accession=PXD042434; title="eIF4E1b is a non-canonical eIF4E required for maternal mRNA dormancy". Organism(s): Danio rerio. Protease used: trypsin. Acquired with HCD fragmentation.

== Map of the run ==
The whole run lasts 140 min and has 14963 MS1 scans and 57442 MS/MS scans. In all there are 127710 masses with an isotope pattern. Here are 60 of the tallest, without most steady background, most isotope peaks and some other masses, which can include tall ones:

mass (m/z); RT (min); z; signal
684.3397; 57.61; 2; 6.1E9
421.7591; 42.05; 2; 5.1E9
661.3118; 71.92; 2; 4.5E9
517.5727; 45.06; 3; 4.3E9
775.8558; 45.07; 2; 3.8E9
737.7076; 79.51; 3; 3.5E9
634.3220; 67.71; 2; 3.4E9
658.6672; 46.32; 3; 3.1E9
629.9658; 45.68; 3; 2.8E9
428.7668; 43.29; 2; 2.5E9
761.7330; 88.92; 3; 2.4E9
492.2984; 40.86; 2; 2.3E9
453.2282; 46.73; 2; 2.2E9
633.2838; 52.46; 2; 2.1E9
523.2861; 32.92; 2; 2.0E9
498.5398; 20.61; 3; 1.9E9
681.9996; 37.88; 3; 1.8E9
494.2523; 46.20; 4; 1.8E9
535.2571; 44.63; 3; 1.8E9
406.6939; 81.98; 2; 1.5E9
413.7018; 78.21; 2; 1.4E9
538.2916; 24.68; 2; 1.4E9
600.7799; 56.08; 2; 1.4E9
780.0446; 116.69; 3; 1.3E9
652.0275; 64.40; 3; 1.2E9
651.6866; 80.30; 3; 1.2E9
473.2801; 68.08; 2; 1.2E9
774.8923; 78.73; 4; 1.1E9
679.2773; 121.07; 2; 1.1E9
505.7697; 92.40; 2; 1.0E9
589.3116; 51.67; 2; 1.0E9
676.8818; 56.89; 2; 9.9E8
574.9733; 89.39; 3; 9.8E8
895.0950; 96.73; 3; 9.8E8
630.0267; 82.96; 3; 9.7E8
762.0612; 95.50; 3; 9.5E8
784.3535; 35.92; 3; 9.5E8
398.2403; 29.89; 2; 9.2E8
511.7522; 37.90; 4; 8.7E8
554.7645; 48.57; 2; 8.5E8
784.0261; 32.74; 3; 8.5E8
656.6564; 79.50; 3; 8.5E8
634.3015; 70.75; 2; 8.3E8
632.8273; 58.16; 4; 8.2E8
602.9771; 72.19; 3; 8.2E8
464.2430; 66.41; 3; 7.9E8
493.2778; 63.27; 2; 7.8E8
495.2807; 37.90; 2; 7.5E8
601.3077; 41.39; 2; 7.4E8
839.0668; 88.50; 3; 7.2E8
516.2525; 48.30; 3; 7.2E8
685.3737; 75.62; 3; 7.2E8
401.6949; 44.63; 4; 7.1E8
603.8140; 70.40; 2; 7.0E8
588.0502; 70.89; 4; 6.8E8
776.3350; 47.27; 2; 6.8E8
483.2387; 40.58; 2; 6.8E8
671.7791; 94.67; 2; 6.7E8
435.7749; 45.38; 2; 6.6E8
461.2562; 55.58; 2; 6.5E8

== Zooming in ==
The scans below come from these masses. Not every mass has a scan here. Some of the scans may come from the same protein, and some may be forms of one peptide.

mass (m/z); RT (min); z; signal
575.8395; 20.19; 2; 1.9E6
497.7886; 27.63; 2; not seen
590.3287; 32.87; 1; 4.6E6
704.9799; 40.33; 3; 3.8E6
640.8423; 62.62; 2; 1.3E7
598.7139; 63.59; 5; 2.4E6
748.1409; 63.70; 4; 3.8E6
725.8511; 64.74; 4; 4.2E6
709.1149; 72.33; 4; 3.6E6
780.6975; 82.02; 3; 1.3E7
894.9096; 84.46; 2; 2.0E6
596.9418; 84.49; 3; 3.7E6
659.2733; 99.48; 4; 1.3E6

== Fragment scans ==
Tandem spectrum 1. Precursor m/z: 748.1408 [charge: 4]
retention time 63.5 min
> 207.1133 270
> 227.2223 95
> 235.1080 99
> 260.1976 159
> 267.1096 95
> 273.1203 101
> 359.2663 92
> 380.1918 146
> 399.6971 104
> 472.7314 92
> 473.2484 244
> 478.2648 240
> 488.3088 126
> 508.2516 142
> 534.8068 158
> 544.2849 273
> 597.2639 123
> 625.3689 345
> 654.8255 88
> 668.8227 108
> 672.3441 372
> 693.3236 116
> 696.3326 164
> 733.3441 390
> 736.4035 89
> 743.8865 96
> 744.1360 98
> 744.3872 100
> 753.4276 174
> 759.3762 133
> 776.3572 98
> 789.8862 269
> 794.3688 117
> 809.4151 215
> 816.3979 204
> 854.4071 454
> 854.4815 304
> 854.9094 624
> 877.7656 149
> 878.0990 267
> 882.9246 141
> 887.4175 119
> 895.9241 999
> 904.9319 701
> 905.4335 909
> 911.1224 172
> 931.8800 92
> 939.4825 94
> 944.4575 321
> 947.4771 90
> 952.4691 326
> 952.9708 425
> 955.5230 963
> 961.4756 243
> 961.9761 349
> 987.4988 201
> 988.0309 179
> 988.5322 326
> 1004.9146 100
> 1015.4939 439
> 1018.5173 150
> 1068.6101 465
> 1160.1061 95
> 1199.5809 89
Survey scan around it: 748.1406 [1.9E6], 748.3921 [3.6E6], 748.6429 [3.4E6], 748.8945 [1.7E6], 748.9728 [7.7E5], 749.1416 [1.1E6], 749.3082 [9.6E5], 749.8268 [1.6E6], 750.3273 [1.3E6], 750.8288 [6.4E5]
Rank 1: RTSQAQSGQAPSHELETIITTQHEVLK
Probability: 99%
Matched peaks:
260.1976,y2
267.1096,internal HE
273.1203,internal QSG
359.2663,y3
380.1918,b7²⁺
399.6971,b8-H2O²⁺
472.7314,b9²⁺
473.2484,b4
478.2648,y8²⁺
488.3088,y4
508.2516,b10²⁺
534.8068,y9²⁺
544.2849,b5
625.3689,y5
668.8227,b13²⁺
672.3441,b6
693.3236,internal PSHELE
733.3441,b14²⁺
736.4035,y6-NH3
743.8865,precursor-NH3⁴⁺
744.1360,precursor-NH3⁴⁺ isotope
744.3872,precursor-NH3⁴⁺ 2nd isotope
753.4276,y6
759.3762,b7
789.8862,b15²⁺
816.3979,b8
854.4071,b16²⁺
854.4815,y7
854.9094,b16²⁺ isotope
877.7656,b24³⁺
878.0990,b24³⁺ isotope
895.9241,b17-H2O²⁺
904.9319,b17²⁺
905.4335,b17²⁺ isotope
944.4575,b9
952.4691,b18-H2O²⁺
952.9708,b18-H2O²⁺ isotope
955.5230,y8
961.4756,b18²⁺
961.9761,b18²⁺ isotope
987.4988,a10
988.0309,y17²⁺
988.5322,y17²⁺ isotope
1015.4939,b10
1068.6101,y9
1199.5809,b12

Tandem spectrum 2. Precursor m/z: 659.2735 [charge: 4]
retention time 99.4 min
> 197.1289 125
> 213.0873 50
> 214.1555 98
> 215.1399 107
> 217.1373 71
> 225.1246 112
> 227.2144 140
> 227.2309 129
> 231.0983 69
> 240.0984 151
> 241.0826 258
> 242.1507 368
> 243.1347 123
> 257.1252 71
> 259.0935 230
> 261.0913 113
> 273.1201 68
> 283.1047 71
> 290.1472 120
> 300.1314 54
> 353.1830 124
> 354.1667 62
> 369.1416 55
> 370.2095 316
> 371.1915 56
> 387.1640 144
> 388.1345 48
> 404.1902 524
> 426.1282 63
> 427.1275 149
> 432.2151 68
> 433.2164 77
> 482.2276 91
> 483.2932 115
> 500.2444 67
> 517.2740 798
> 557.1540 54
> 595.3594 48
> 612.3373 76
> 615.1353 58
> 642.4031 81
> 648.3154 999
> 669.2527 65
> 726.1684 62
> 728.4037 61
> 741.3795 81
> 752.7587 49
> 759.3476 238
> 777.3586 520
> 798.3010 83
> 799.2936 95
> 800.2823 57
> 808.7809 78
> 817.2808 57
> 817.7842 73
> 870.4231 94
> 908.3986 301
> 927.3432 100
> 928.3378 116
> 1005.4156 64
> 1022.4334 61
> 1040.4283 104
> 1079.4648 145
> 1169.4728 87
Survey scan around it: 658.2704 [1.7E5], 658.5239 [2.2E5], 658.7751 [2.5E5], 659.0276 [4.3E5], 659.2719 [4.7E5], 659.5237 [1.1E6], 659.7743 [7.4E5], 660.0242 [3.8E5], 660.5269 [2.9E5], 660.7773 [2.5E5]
Rank 1: not identified

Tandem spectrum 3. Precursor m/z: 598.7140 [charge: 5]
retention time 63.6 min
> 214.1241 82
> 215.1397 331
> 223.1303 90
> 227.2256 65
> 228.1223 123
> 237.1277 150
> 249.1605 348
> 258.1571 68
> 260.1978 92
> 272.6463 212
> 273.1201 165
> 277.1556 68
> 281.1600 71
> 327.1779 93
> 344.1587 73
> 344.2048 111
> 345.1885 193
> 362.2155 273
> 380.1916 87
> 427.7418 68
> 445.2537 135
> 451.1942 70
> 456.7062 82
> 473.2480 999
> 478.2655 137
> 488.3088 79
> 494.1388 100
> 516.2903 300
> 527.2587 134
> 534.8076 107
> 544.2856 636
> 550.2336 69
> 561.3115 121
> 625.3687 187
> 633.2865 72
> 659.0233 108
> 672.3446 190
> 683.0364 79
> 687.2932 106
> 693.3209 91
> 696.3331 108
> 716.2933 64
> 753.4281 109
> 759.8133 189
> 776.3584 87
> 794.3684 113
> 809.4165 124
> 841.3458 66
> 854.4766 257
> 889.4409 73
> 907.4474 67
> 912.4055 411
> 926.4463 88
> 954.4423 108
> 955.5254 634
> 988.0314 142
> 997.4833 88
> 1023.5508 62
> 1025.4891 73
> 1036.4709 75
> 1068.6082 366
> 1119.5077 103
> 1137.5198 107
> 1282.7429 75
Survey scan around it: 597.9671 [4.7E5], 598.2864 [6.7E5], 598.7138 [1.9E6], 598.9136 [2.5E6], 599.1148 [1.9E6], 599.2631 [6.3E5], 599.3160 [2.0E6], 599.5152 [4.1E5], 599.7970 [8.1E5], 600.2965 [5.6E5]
The same neutral mass as scan 1, in a different charge state and at about the same time. Shared peaks include scan 1's y5, y6, y7, y8, y8²⁺, y9, y9²⁺ and y17²⁺.
Rank 1: RTSQAQSGQAPSHELETIITTQHEVLK
Probability: 99%
Matched peaks:
215.1397,internal TI
228.1223,b4-H2O²⁺
237.1277,b4²⁺
258.1571,b2
260.1978,y2
272.6463,b5²⁺
273.1201,internal QSG
327.1779,b3-H2O
344.1587,internal AQSG
345.1885,b3
380.1916,b7²⁺
427.7418,y7²⁺
445.2537,a4
451.1942,internal PSHE
473.2480,b4
478.2655,y8²⁺
488.3088,y4
516.2903,a5
527.2587,b5-NH3
534.8076,y9²⁺
544.2856,b5
625.3687,y5
659.0233,y17³⁺
672.3446,b6
693.3209,internal PSHELE
753.4281,y6
854.4766,y7
926.4463,b9-H2O
955.5254,y8
988.0314,y17²⁺
997.4833,b10-H2O
1023.5508,y18²⁺
1068.6082,y9
1282.7429,y11

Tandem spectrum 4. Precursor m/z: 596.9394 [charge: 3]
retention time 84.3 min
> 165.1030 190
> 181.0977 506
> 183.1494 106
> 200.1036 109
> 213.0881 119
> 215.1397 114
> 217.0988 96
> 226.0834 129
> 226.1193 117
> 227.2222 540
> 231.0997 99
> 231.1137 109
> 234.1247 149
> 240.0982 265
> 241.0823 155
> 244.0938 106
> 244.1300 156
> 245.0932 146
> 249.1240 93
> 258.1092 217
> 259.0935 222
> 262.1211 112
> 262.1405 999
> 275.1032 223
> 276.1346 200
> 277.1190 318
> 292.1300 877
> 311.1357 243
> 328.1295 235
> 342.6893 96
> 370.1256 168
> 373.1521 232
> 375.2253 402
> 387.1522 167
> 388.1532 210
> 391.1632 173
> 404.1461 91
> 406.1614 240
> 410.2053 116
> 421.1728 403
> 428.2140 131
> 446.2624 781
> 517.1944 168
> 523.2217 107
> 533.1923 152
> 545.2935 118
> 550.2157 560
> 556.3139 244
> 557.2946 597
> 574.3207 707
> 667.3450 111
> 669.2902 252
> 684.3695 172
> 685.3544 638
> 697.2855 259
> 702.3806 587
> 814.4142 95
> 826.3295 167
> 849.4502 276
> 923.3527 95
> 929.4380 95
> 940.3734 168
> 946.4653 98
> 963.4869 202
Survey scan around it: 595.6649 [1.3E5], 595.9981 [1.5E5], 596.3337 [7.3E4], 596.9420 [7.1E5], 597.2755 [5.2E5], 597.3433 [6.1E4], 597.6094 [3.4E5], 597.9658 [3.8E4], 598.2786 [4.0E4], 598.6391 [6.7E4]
Rank 1: YQEEFENFQQALDK
Probability: 99%
Matched peaks:
200.1036,internal QA
226.0834,internal EN-H2O
231.0997,internal EE-CO
234.1247,internal NF-CO
240.0982,internal QE-H2O
241.0823,internal EE-H2O
244.0938,internal EN
244.1300,y2-H2O
249.1240,internal EF-CO
258.1092,internal QE
259.0935,internal EE
262.1211,internal NF
262.1405,y2
275.1032,b2-NH3
276.1346,internal FQ
277.1190,internal EF
292.1300,b2
342.6893,y6-H2O²⁺
373.1521,internal FEN-H2O
375.2253,y3
387.1522,internal QEE
388.1532,internal EEF-H2O
391.1632,internal FEN
404.1461,b3-NH3
406.1614,internal EEF
421.1728,b3
428.2140,internal QALD
446.2624,y4
533.1923,b4-NH3
550.2157,b4
556.3139,y5-H2O
557.2946,y5-NH3
574.3207,y5
669.2902,a5
684.3695,y6-H2O
685.3544,y6-NH3
697.2855,b5
702.3806,y6
826.3295,b6
849.4502,y7
923.3527,b7-NH3
940.3734,b7
946.4653,y8-NH3
963.4869,y8

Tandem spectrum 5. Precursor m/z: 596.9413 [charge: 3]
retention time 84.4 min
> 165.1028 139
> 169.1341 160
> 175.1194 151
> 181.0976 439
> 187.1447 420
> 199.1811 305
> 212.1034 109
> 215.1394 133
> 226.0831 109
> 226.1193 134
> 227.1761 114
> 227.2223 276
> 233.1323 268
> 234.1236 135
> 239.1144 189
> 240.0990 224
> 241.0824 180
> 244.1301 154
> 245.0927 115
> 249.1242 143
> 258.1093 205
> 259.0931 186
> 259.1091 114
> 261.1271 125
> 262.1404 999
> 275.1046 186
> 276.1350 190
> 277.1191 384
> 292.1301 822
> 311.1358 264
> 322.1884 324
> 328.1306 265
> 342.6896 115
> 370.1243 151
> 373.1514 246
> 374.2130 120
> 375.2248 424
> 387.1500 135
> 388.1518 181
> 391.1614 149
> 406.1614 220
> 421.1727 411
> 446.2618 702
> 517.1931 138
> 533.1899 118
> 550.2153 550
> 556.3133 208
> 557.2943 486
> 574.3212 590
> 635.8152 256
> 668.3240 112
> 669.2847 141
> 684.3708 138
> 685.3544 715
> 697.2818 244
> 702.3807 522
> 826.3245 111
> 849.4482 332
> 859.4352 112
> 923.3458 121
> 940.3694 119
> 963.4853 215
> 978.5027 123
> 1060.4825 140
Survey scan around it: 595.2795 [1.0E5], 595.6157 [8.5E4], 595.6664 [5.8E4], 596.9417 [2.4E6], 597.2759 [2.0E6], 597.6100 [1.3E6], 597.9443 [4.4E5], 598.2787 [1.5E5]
Same precursor as scan 4 and at about the same time. Shared peaks include scan 4's b7, y2, y3, y4, y5, y6, y7 and y8.
Rank 1: YQEEFENFQQALDK
Probability: 99%
Matched peaks:
240.0990,internal QE-H2O
241.0824,internal EE-H2O
244.1301,y2-H2O
249.1242,internal EF-CO
258.1093,internal QE
259.0931,internal EE
259.1091,internal EF-H2O
262.1404,y2
275.1046,b2-NH3
276.1350,internal FQ
277.1191,internal EF
292.1301,b2
342.6896,y6-H2O²⁺
373.1514,internal FEN-H2O
375.2248,y3
387.1500,internal QEE
388.1518,internal EEF-H2O
391.1614,internal FEN
406.1614,internal EEF
421.1727,b3
446.2618,y4
533.1899,b4-NH3
550.2153,b4
556.3133,y5-H2O
557.2943,y5-NH3
574.3212,y5
669.2847,a5
684.3708,y6-H2O
685.3544,y6-NH3
697.2818,b5
702.3807,y6
826.3245,b6
849.4482,y7
923.3458,b7-NH3
940.3694,b7
963.4853,y8

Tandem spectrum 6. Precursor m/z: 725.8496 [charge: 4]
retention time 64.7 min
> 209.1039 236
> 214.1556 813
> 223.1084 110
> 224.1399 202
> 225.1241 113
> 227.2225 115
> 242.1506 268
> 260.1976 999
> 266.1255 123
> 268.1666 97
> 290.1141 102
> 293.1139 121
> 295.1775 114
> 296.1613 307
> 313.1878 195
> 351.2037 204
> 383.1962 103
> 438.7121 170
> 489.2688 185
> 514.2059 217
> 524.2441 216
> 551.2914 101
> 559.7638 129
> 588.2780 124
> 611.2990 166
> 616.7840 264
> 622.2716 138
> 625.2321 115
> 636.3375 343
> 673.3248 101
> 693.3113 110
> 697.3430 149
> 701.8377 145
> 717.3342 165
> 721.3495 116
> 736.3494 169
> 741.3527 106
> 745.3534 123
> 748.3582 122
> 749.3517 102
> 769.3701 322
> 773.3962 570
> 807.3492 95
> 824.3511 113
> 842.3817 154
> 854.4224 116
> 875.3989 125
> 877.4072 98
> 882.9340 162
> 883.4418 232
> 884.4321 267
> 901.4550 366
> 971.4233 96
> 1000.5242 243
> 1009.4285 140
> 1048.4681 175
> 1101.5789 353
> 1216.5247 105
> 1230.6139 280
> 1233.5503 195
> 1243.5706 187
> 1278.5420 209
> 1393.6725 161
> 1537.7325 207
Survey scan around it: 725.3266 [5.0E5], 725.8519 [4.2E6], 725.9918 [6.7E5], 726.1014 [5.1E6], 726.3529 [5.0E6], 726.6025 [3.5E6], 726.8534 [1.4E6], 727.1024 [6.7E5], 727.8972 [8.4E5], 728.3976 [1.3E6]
Rank 1: QLAMGQHQGNAGGLGSYETVQHFNDIK
Probability: 99%
Matched peaks:
214.1556,a2
224.1399,b2-H2O
225.1241,b2-NH3
242.1506,b2
260.1976,y2
266.1255,internal QH
293.1139,internal YE
295.1775,b3-H2O
296.1613,b3-NH3
313.1878,b3
438.7121,b8-H2O²⁺
489.2688,y4
514.2059,internal HFND
524.2441,b10-H2O²⁺
551.2914,y9²⁺
559.7638,b11-H2O²⁺
588.2780,b12-H2O²⁺
611.2990,b6-H2O
616.7840,b13-H2O²⁺
636.3375,y5
673.3248,b14-H2O²⁺
697.3430,y11²⁺
701.8377,b15-H2O²⁺
721.3495,precursor-H2O⁴⁺
745.3534,b16-H2O²⁺
748.3582,b7-H2O
769.3701,y13²⁺
773.3962,y6
854.4224,y15²⁺
877.4072,b8-NH3
882.9340,y16²⁺
883.4418,y7-H2O
884.4321,y7-NH3
901.4550,y7
1000.5242,y8
1048.4681,b10-NH3
1101.5789,y9
1230.6139,y10
1233.5503,b13-NH3
1393.6725,y11
1537.7325,y13

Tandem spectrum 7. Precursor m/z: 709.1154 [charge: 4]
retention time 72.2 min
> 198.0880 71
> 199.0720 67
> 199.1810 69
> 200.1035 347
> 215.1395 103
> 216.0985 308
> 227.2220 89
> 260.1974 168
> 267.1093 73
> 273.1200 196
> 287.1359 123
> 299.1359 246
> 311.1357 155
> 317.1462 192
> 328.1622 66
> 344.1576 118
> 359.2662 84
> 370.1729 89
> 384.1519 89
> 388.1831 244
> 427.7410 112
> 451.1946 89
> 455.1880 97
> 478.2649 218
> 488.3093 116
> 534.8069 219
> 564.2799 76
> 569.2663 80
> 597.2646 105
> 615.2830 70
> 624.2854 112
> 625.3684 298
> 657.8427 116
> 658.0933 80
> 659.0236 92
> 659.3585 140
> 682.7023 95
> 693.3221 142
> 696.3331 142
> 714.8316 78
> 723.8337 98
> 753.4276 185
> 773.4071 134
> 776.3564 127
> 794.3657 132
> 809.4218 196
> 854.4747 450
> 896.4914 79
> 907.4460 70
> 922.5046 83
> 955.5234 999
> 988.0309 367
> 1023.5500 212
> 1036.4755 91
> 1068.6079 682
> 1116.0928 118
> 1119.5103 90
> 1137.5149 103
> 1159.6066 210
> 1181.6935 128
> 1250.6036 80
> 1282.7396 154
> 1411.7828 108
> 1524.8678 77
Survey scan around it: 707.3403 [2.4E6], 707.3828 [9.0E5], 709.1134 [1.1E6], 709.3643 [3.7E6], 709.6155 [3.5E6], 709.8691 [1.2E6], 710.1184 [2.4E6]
Relative to scan 3, this peptide measures about 156.10 Da lighter. Shared peaks include scan 3's y8, y8²⁺, y9, y9²⁺, y11, y17²⁺, y17³⁺ and y18²⁺. Moved by the same mass: that scan's b4 to 317.1462 (b3 here), b5 to 388.1831 (b4 here).
Rank 1: TSQAQSGQAPSHELETIITTQHEVLK
Probability: 99%
Matched peaks:
198.0880,internal SQ-H2O
200.1035,internal QA
215.1395,internal TI
216.0985,internal SQ
260.1974,y2
267.1093,internal HE
273.1200,internal QSG
287.1359,internal SQA
299.1359,b3-H2O
317.1462,b3
328.1622,internal QAQ
344.1576,internal AQSG
359.2662,y3
370.1729,b4-H2O
388.1831,b4
427.7410,y7²⁺
451.1946,internal PSHE
478.2649,y8²⁺
488.3093,y4
534.8069,y9²⁺
564.2799,internal PSHEL
625.3684,y5
659.0236,y17³⁺
659.3585,y17³⁺ isotope
682.7023,y18³⁺
693.3221,internal PSHELE
753.4276,y6
773.4071,y21³⁺
776.3564,b15²⁺
854.4747,y7
955.5234,y8
988.0309,y17²⁺
1023.5500,y18²⁺
1068.6079,y9
1116.0928,y20²⁺
1159.6066,y21²⁺
1181.6935,y10
1282.7396,y11
1411.7828,y12
1524.8678,y13

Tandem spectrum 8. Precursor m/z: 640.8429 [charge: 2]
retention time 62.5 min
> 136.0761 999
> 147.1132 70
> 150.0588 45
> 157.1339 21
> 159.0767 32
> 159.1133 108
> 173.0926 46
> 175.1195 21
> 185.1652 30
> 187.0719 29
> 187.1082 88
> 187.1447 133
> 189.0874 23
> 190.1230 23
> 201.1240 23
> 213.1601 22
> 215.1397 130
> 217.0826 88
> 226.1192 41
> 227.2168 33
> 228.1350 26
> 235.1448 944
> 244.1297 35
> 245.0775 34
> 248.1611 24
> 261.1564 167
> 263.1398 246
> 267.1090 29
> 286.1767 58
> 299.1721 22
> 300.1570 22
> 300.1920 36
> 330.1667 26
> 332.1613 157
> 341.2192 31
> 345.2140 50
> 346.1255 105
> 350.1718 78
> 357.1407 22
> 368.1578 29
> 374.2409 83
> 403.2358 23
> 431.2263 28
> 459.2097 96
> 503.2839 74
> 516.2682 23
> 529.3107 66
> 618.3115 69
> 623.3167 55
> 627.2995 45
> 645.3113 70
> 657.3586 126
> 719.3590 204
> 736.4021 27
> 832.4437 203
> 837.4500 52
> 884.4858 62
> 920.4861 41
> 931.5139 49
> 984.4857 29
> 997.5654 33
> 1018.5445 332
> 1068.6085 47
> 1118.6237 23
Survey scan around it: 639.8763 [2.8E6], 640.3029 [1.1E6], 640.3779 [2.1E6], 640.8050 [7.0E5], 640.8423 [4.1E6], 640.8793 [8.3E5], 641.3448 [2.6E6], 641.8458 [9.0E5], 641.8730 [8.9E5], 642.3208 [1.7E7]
Rank 1: YVSVITDEINK
Probability: 99%
Matched peaks:
136.0761,imm(Y)
147.1132,y1
159.1133,internal VS-CO
185.1652,internal VI-CO
187.1082,internal VS
187.1447,internal IT-CO
189.0874,internal TD-CO
213.1601,internal VI
215.1397,internal IT
217.0826,internal TD
228.1350,internal IN
235.1448,a2
244.1297,y2-NH3
245.0775,internal DE
261.1564,y2
263.1398,b2
286.1767,internal VSV
300.1920,internal SVI
330.1667,internal ITD
332.1613,b3-H2O
346.1255,internal TDE
350.1718,b3
374.2409,y3
431.2263,b4-H2O
459.2097,internal ITDE
503.2839,y4
618.3115,y5
719.3590,y6
832.4437,y7
931.5139,y8
1018.5445,y9

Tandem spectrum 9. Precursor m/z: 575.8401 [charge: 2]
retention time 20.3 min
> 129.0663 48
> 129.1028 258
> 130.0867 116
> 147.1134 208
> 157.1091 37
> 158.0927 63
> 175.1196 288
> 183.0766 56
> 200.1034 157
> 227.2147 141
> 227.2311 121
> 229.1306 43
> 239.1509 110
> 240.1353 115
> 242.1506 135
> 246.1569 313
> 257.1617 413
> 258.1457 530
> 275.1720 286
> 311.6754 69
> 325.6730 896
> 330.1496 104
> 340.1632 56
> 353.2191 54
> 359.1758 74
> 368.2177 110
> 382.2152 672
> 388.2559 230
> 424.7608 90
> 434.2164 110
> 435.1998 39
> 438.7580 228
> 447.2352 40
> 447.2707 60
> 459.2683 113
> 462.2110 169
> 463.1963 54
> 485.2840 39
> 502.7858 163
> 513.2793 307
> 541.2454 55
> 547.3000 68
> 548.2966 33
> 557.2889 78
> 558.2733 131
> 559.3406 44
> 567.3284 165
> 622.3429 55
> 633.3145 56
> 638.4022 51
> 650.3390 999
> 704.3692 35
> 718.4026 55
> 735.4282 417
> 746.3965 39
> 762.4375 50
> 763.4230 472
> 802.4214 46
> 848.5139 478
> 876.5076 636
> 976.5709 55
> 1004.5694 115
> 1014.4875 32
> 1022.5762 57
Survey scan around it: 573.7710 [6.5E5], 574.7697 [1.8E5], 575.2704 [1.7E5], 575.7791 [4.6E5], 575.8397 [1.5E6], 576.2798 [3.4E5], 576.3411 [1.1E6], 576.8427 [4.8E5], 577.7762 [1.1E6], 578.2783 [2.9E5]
Rank 1: RNIEHIIQK
Probability: 99%
Matched peaks:
129.1028,y1-H2O
130.0867,y1-NH3
147.1134,y1
242.1506,internal IQ
257.1617,y2-H2O
258.1457,y2-NH3
275.1720,y2
325.6730,b5²⁺
382.2152,b6²⁺
388.2559,y3
438.7580,b7²⁺
485.2840,a4
502.7858,b8²⁺
513.2793,b4
567.3284,precursor-NH3²⁺
622.3429,a5
633.3145,b5-NH3
638.4022,y5
650.3390,b5
735.4282,a6
746.3965,b6-NH3
763.4230,b6
848.5139,a7
876.5076,b7
976.5709,a8
1004.5694,b8

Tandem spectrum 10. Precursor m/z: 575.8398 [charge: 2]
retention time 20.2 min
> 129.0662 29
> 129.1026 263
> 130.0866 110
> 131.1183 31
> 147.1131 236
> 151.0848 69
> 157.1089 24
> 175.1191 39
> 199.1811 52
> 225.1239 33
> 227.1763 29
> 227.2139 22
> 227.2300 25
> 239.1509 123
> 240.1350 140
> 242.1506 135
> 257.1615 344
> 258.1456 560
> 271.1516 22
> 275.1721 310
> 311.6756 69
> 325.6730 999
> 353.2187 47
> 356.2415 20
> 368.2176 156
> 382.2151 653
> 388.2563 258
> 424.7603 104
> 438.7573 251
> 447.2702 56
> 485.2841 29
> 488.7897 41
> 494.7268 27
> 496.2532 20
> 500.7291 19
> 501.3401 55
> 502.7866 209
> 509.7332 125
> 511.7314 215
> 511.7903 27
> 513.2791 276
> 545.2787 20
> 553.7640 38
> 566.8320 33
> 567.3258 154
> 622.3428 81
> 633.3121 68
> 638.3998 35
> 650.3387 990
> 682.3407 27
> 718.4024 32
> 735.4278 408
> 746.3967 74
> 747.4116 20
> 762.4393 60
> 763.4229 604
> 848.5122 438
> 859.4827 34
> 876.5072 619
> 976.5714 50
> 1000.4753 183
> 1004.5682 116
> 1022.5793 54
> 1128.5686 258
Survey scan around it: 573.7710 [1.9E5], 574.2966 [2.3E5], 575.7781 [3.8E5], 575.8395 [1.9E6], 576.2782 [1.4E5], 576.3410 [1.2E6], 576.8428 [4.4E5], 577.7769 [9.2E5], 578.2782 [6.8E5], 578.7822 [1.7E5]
Same precursor as scan 9 and at about the same time. Recurring here: scan 9's b7, b7²⁺, b8, b8²⁺, y1, y2, y3 and y5.
Rank 1: RNIEHIIQK
Probability: 99%
Matched peaks:
129.1026,y1-H2O
130.0866,y1-NH3
147.1131,y1
199.1811,internal II-CO
227.1763,internal II
242.1506,internal IQ
257.1615,y2-H2O
258.1456,y2-NH3
271.1516,b2
275.1721,y2
325.6730,b5²⁺
356.2415,a3
382.2151,b6²⁺
388.2563,y3
438.7573,b7²⁺
485.2841,a4
496.2532,b4-NH3
501.3401,y4
502.7866,b8²⁺
513.2791,b4
566.8320,precursor-H2O²⁺
567.3258,precursor-NH3²⁺
622.3428,a5
633.3121,b5-NH3
638.3998,y5
650.3387,b5
735.4278,a6
746.3967,b6-NH3
763.4229,b6
848.5122,a7
859.4827,b7-NH3
876.5072,b7
976.5714,a8
1004.5682,b8

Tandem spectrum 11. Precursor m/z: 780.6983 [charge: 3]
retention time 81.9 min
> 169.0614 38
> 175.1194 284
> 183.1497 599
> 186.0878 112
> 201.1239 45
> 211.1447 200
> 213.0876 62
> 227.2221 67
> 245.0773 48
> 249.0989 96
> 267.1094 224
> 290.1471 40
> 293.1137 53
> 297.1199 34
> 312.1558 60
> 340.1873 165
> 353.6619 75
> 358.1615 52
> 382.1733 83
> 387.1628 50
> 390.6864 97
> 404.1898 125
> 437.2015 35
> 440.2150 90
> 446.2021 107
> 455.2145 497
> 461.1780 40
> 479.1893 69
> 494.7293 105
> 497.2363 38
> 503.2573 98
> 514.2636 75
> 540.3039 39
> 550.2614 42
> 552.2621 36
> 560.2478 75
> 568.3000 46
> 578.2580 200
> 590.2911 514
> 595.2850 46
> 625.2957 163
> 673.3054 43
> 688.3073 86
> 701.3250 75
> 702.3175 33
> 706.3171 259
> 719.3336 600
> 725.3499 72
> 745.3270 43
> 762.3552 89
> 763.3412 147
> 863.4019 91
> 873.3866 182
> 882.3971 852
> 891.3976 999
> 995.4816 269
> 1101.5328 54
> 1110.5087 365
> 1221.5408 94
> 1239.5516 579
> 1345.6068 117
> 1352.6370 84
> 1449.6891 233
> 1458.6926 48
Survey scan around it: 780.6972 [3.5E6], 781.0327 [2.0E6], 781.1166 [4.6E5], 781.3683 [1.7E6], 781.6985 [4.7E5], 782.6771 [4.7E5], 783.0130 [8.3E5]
Rank 1: EHPDVQGQPIEDLYESVNDR
Probability: 99%
Matched peaks:
175.1194,y1
183.1497,internal PI-CO
186.0878,internal QG
211.1447,internal PI
213.0876,internal PD
245.0773,internal ED
249.0989,b2-H2O
267.1094,b2
290.1471,y2
293.1137,internal YE
312.1558,internal PDV
340.1873,internal PIE
353.6619,b6²⁺
358.1615,internal IED
382.1733,b7²⁺
387.1628,y3-NH3
404.1898,y3
437.2015,b8-H2O²⁺
440.2150,internal PDVQ
446.2021,b8²⁺
455.2145,internal PIED
461.1780,b4-H2O
479.1893,b4
494.7293,b9²⁺
497.2363,internal PDVQG
503.2573,y4
550.2614,a5
560.2478,b5-H2O
568.3000,internal PIEDL
578.2580,b5
590.2911,y5
625.2957,internal PDVQGQ
673.3054,b12²⁺
688.3073,b6-H2O
701.3250,y6-H2O
706.3171,b6
719.3336,y6
725.3499,y12²⁺
745.3270,b7-H2O
763.3412,b7
863.4019,a8
873.3866,b8-H2O
882.3971,y7
891.3976,b8
995.4816,y8
1101.5328,b10
1110.5087,y9
1221.5408,y10-H2O
1239.5516,y10
1345.6068,b12
1352.6370,y11
1449.6891,y12
1458.6926,b13

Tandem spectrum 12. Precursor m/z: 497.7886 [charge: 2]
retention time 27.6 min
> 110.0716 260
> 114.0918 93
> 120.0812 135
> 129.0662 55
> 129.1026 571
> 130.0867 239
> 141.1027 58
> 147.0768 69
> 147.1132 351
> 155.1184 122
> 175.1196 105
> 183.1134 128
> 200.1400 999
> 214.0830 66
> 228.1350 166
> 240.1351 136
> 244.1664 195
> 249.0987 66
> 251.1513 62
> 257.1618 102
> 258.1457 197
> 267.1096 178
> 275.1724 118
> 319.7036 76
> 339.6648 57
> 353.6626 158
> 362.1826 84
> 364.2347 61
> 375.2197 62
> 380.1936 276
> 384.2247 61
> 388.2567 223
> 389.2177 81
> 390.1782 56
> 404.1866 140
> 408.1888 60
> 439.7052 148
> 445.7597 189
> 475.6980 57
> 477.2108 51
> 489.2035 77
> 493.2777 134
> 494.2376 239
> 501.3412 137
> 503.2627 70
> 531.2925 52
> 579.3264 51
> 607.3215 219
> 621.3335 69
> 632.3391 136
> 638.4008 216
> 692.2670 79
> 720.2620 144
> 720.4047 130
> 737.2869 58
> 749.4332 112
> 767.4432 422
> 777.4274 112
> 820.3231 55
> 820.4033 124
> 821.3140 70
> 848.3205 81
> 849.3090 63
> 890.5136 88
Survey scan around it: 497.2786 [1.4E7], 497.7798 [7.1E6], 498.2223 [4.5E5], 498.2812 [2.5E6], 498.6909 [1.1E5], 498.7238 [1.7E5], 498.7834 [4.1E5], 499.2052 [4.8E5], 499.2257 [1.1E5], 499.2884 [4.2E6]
Relative to scan 10, this peptide measures about 156.10 Da lighter. Recurring here: scan 10's y1, y2, y3, y4 and y5. Moved by the same mass: scan 10's b5 to 494.2376 (b4 here), b6 to 607.3215 (b5 here), b7 to 720.4047 (b6 here).
Rank 1: NIEHIIQK
Probability: 99%
Matched peaks:
110.0716,imm(H)
129.1026,y1-H2O
130.0867,y1-NH3
147.1132,y1
200.1400,a2
228.1350,b2
249.0987,internal EH-H2O
251.1513,internal HI
257.1618,y2-H2O
258.1457,y2-NH3
267.1096,internal EH
275.1724,y2
319.7036,y5²⁺
362.1826,internal IEH-H2O
364.2347,internal HII
375.2197,y6-H2O²⁺
380.1936,internal IEH
384.2247,y6²⁺
388.2567,y3
477.2108,b4-NH3
493.2777,internal IEHI
494.2376,b4
501.3412,y4
579.3264,a5
607.3215,b5
638.4008,y5
720.4047,b6
749.4332,y6-H2O
767.4432,y6

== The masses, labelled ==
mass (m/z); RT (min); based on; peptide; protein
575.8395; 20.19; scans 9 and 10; RNIEHIIQK; lman1
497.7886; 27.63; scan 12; NIEHIIQK; lman1
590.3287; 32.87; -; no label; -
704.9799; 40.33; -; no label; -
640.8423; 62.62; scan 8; YVSVITDEINK; lman1
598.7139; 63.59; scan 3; RTSQAQSGQAPSHELETIITTQHEVLK; lman1
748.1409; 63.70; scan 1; RTSQAQSGQAPSHELETIITTQHEVLK; lman1
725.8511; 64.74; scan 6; QLAMGQHQGNAGGLGSYETVQHFNDIK; lman1
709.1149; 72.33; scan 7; TSQAQSGQAPSHELETIITTQHEVLK; lman1
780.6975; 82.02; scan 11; EHPDVQGQPIEDLYESVNDR; lman1
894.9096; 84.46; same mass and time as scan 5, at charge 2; YQEEFENFQQALDK; lman1
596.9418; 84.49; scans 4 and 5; YQEEFENFQQALDK; lman1
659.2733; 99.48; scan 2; no label; -

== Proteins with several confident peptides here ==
- Scans 1, 3, 4, 5, 6, 7, 8, 9, 10, 11 and 12: 8 peptides of Protein ERGIC-53 precursor (lman1, A0AB13A3S9). These scans cover residues 282-295, 303-322, 355-392, 407-433 and 441-449 of its 503 residues.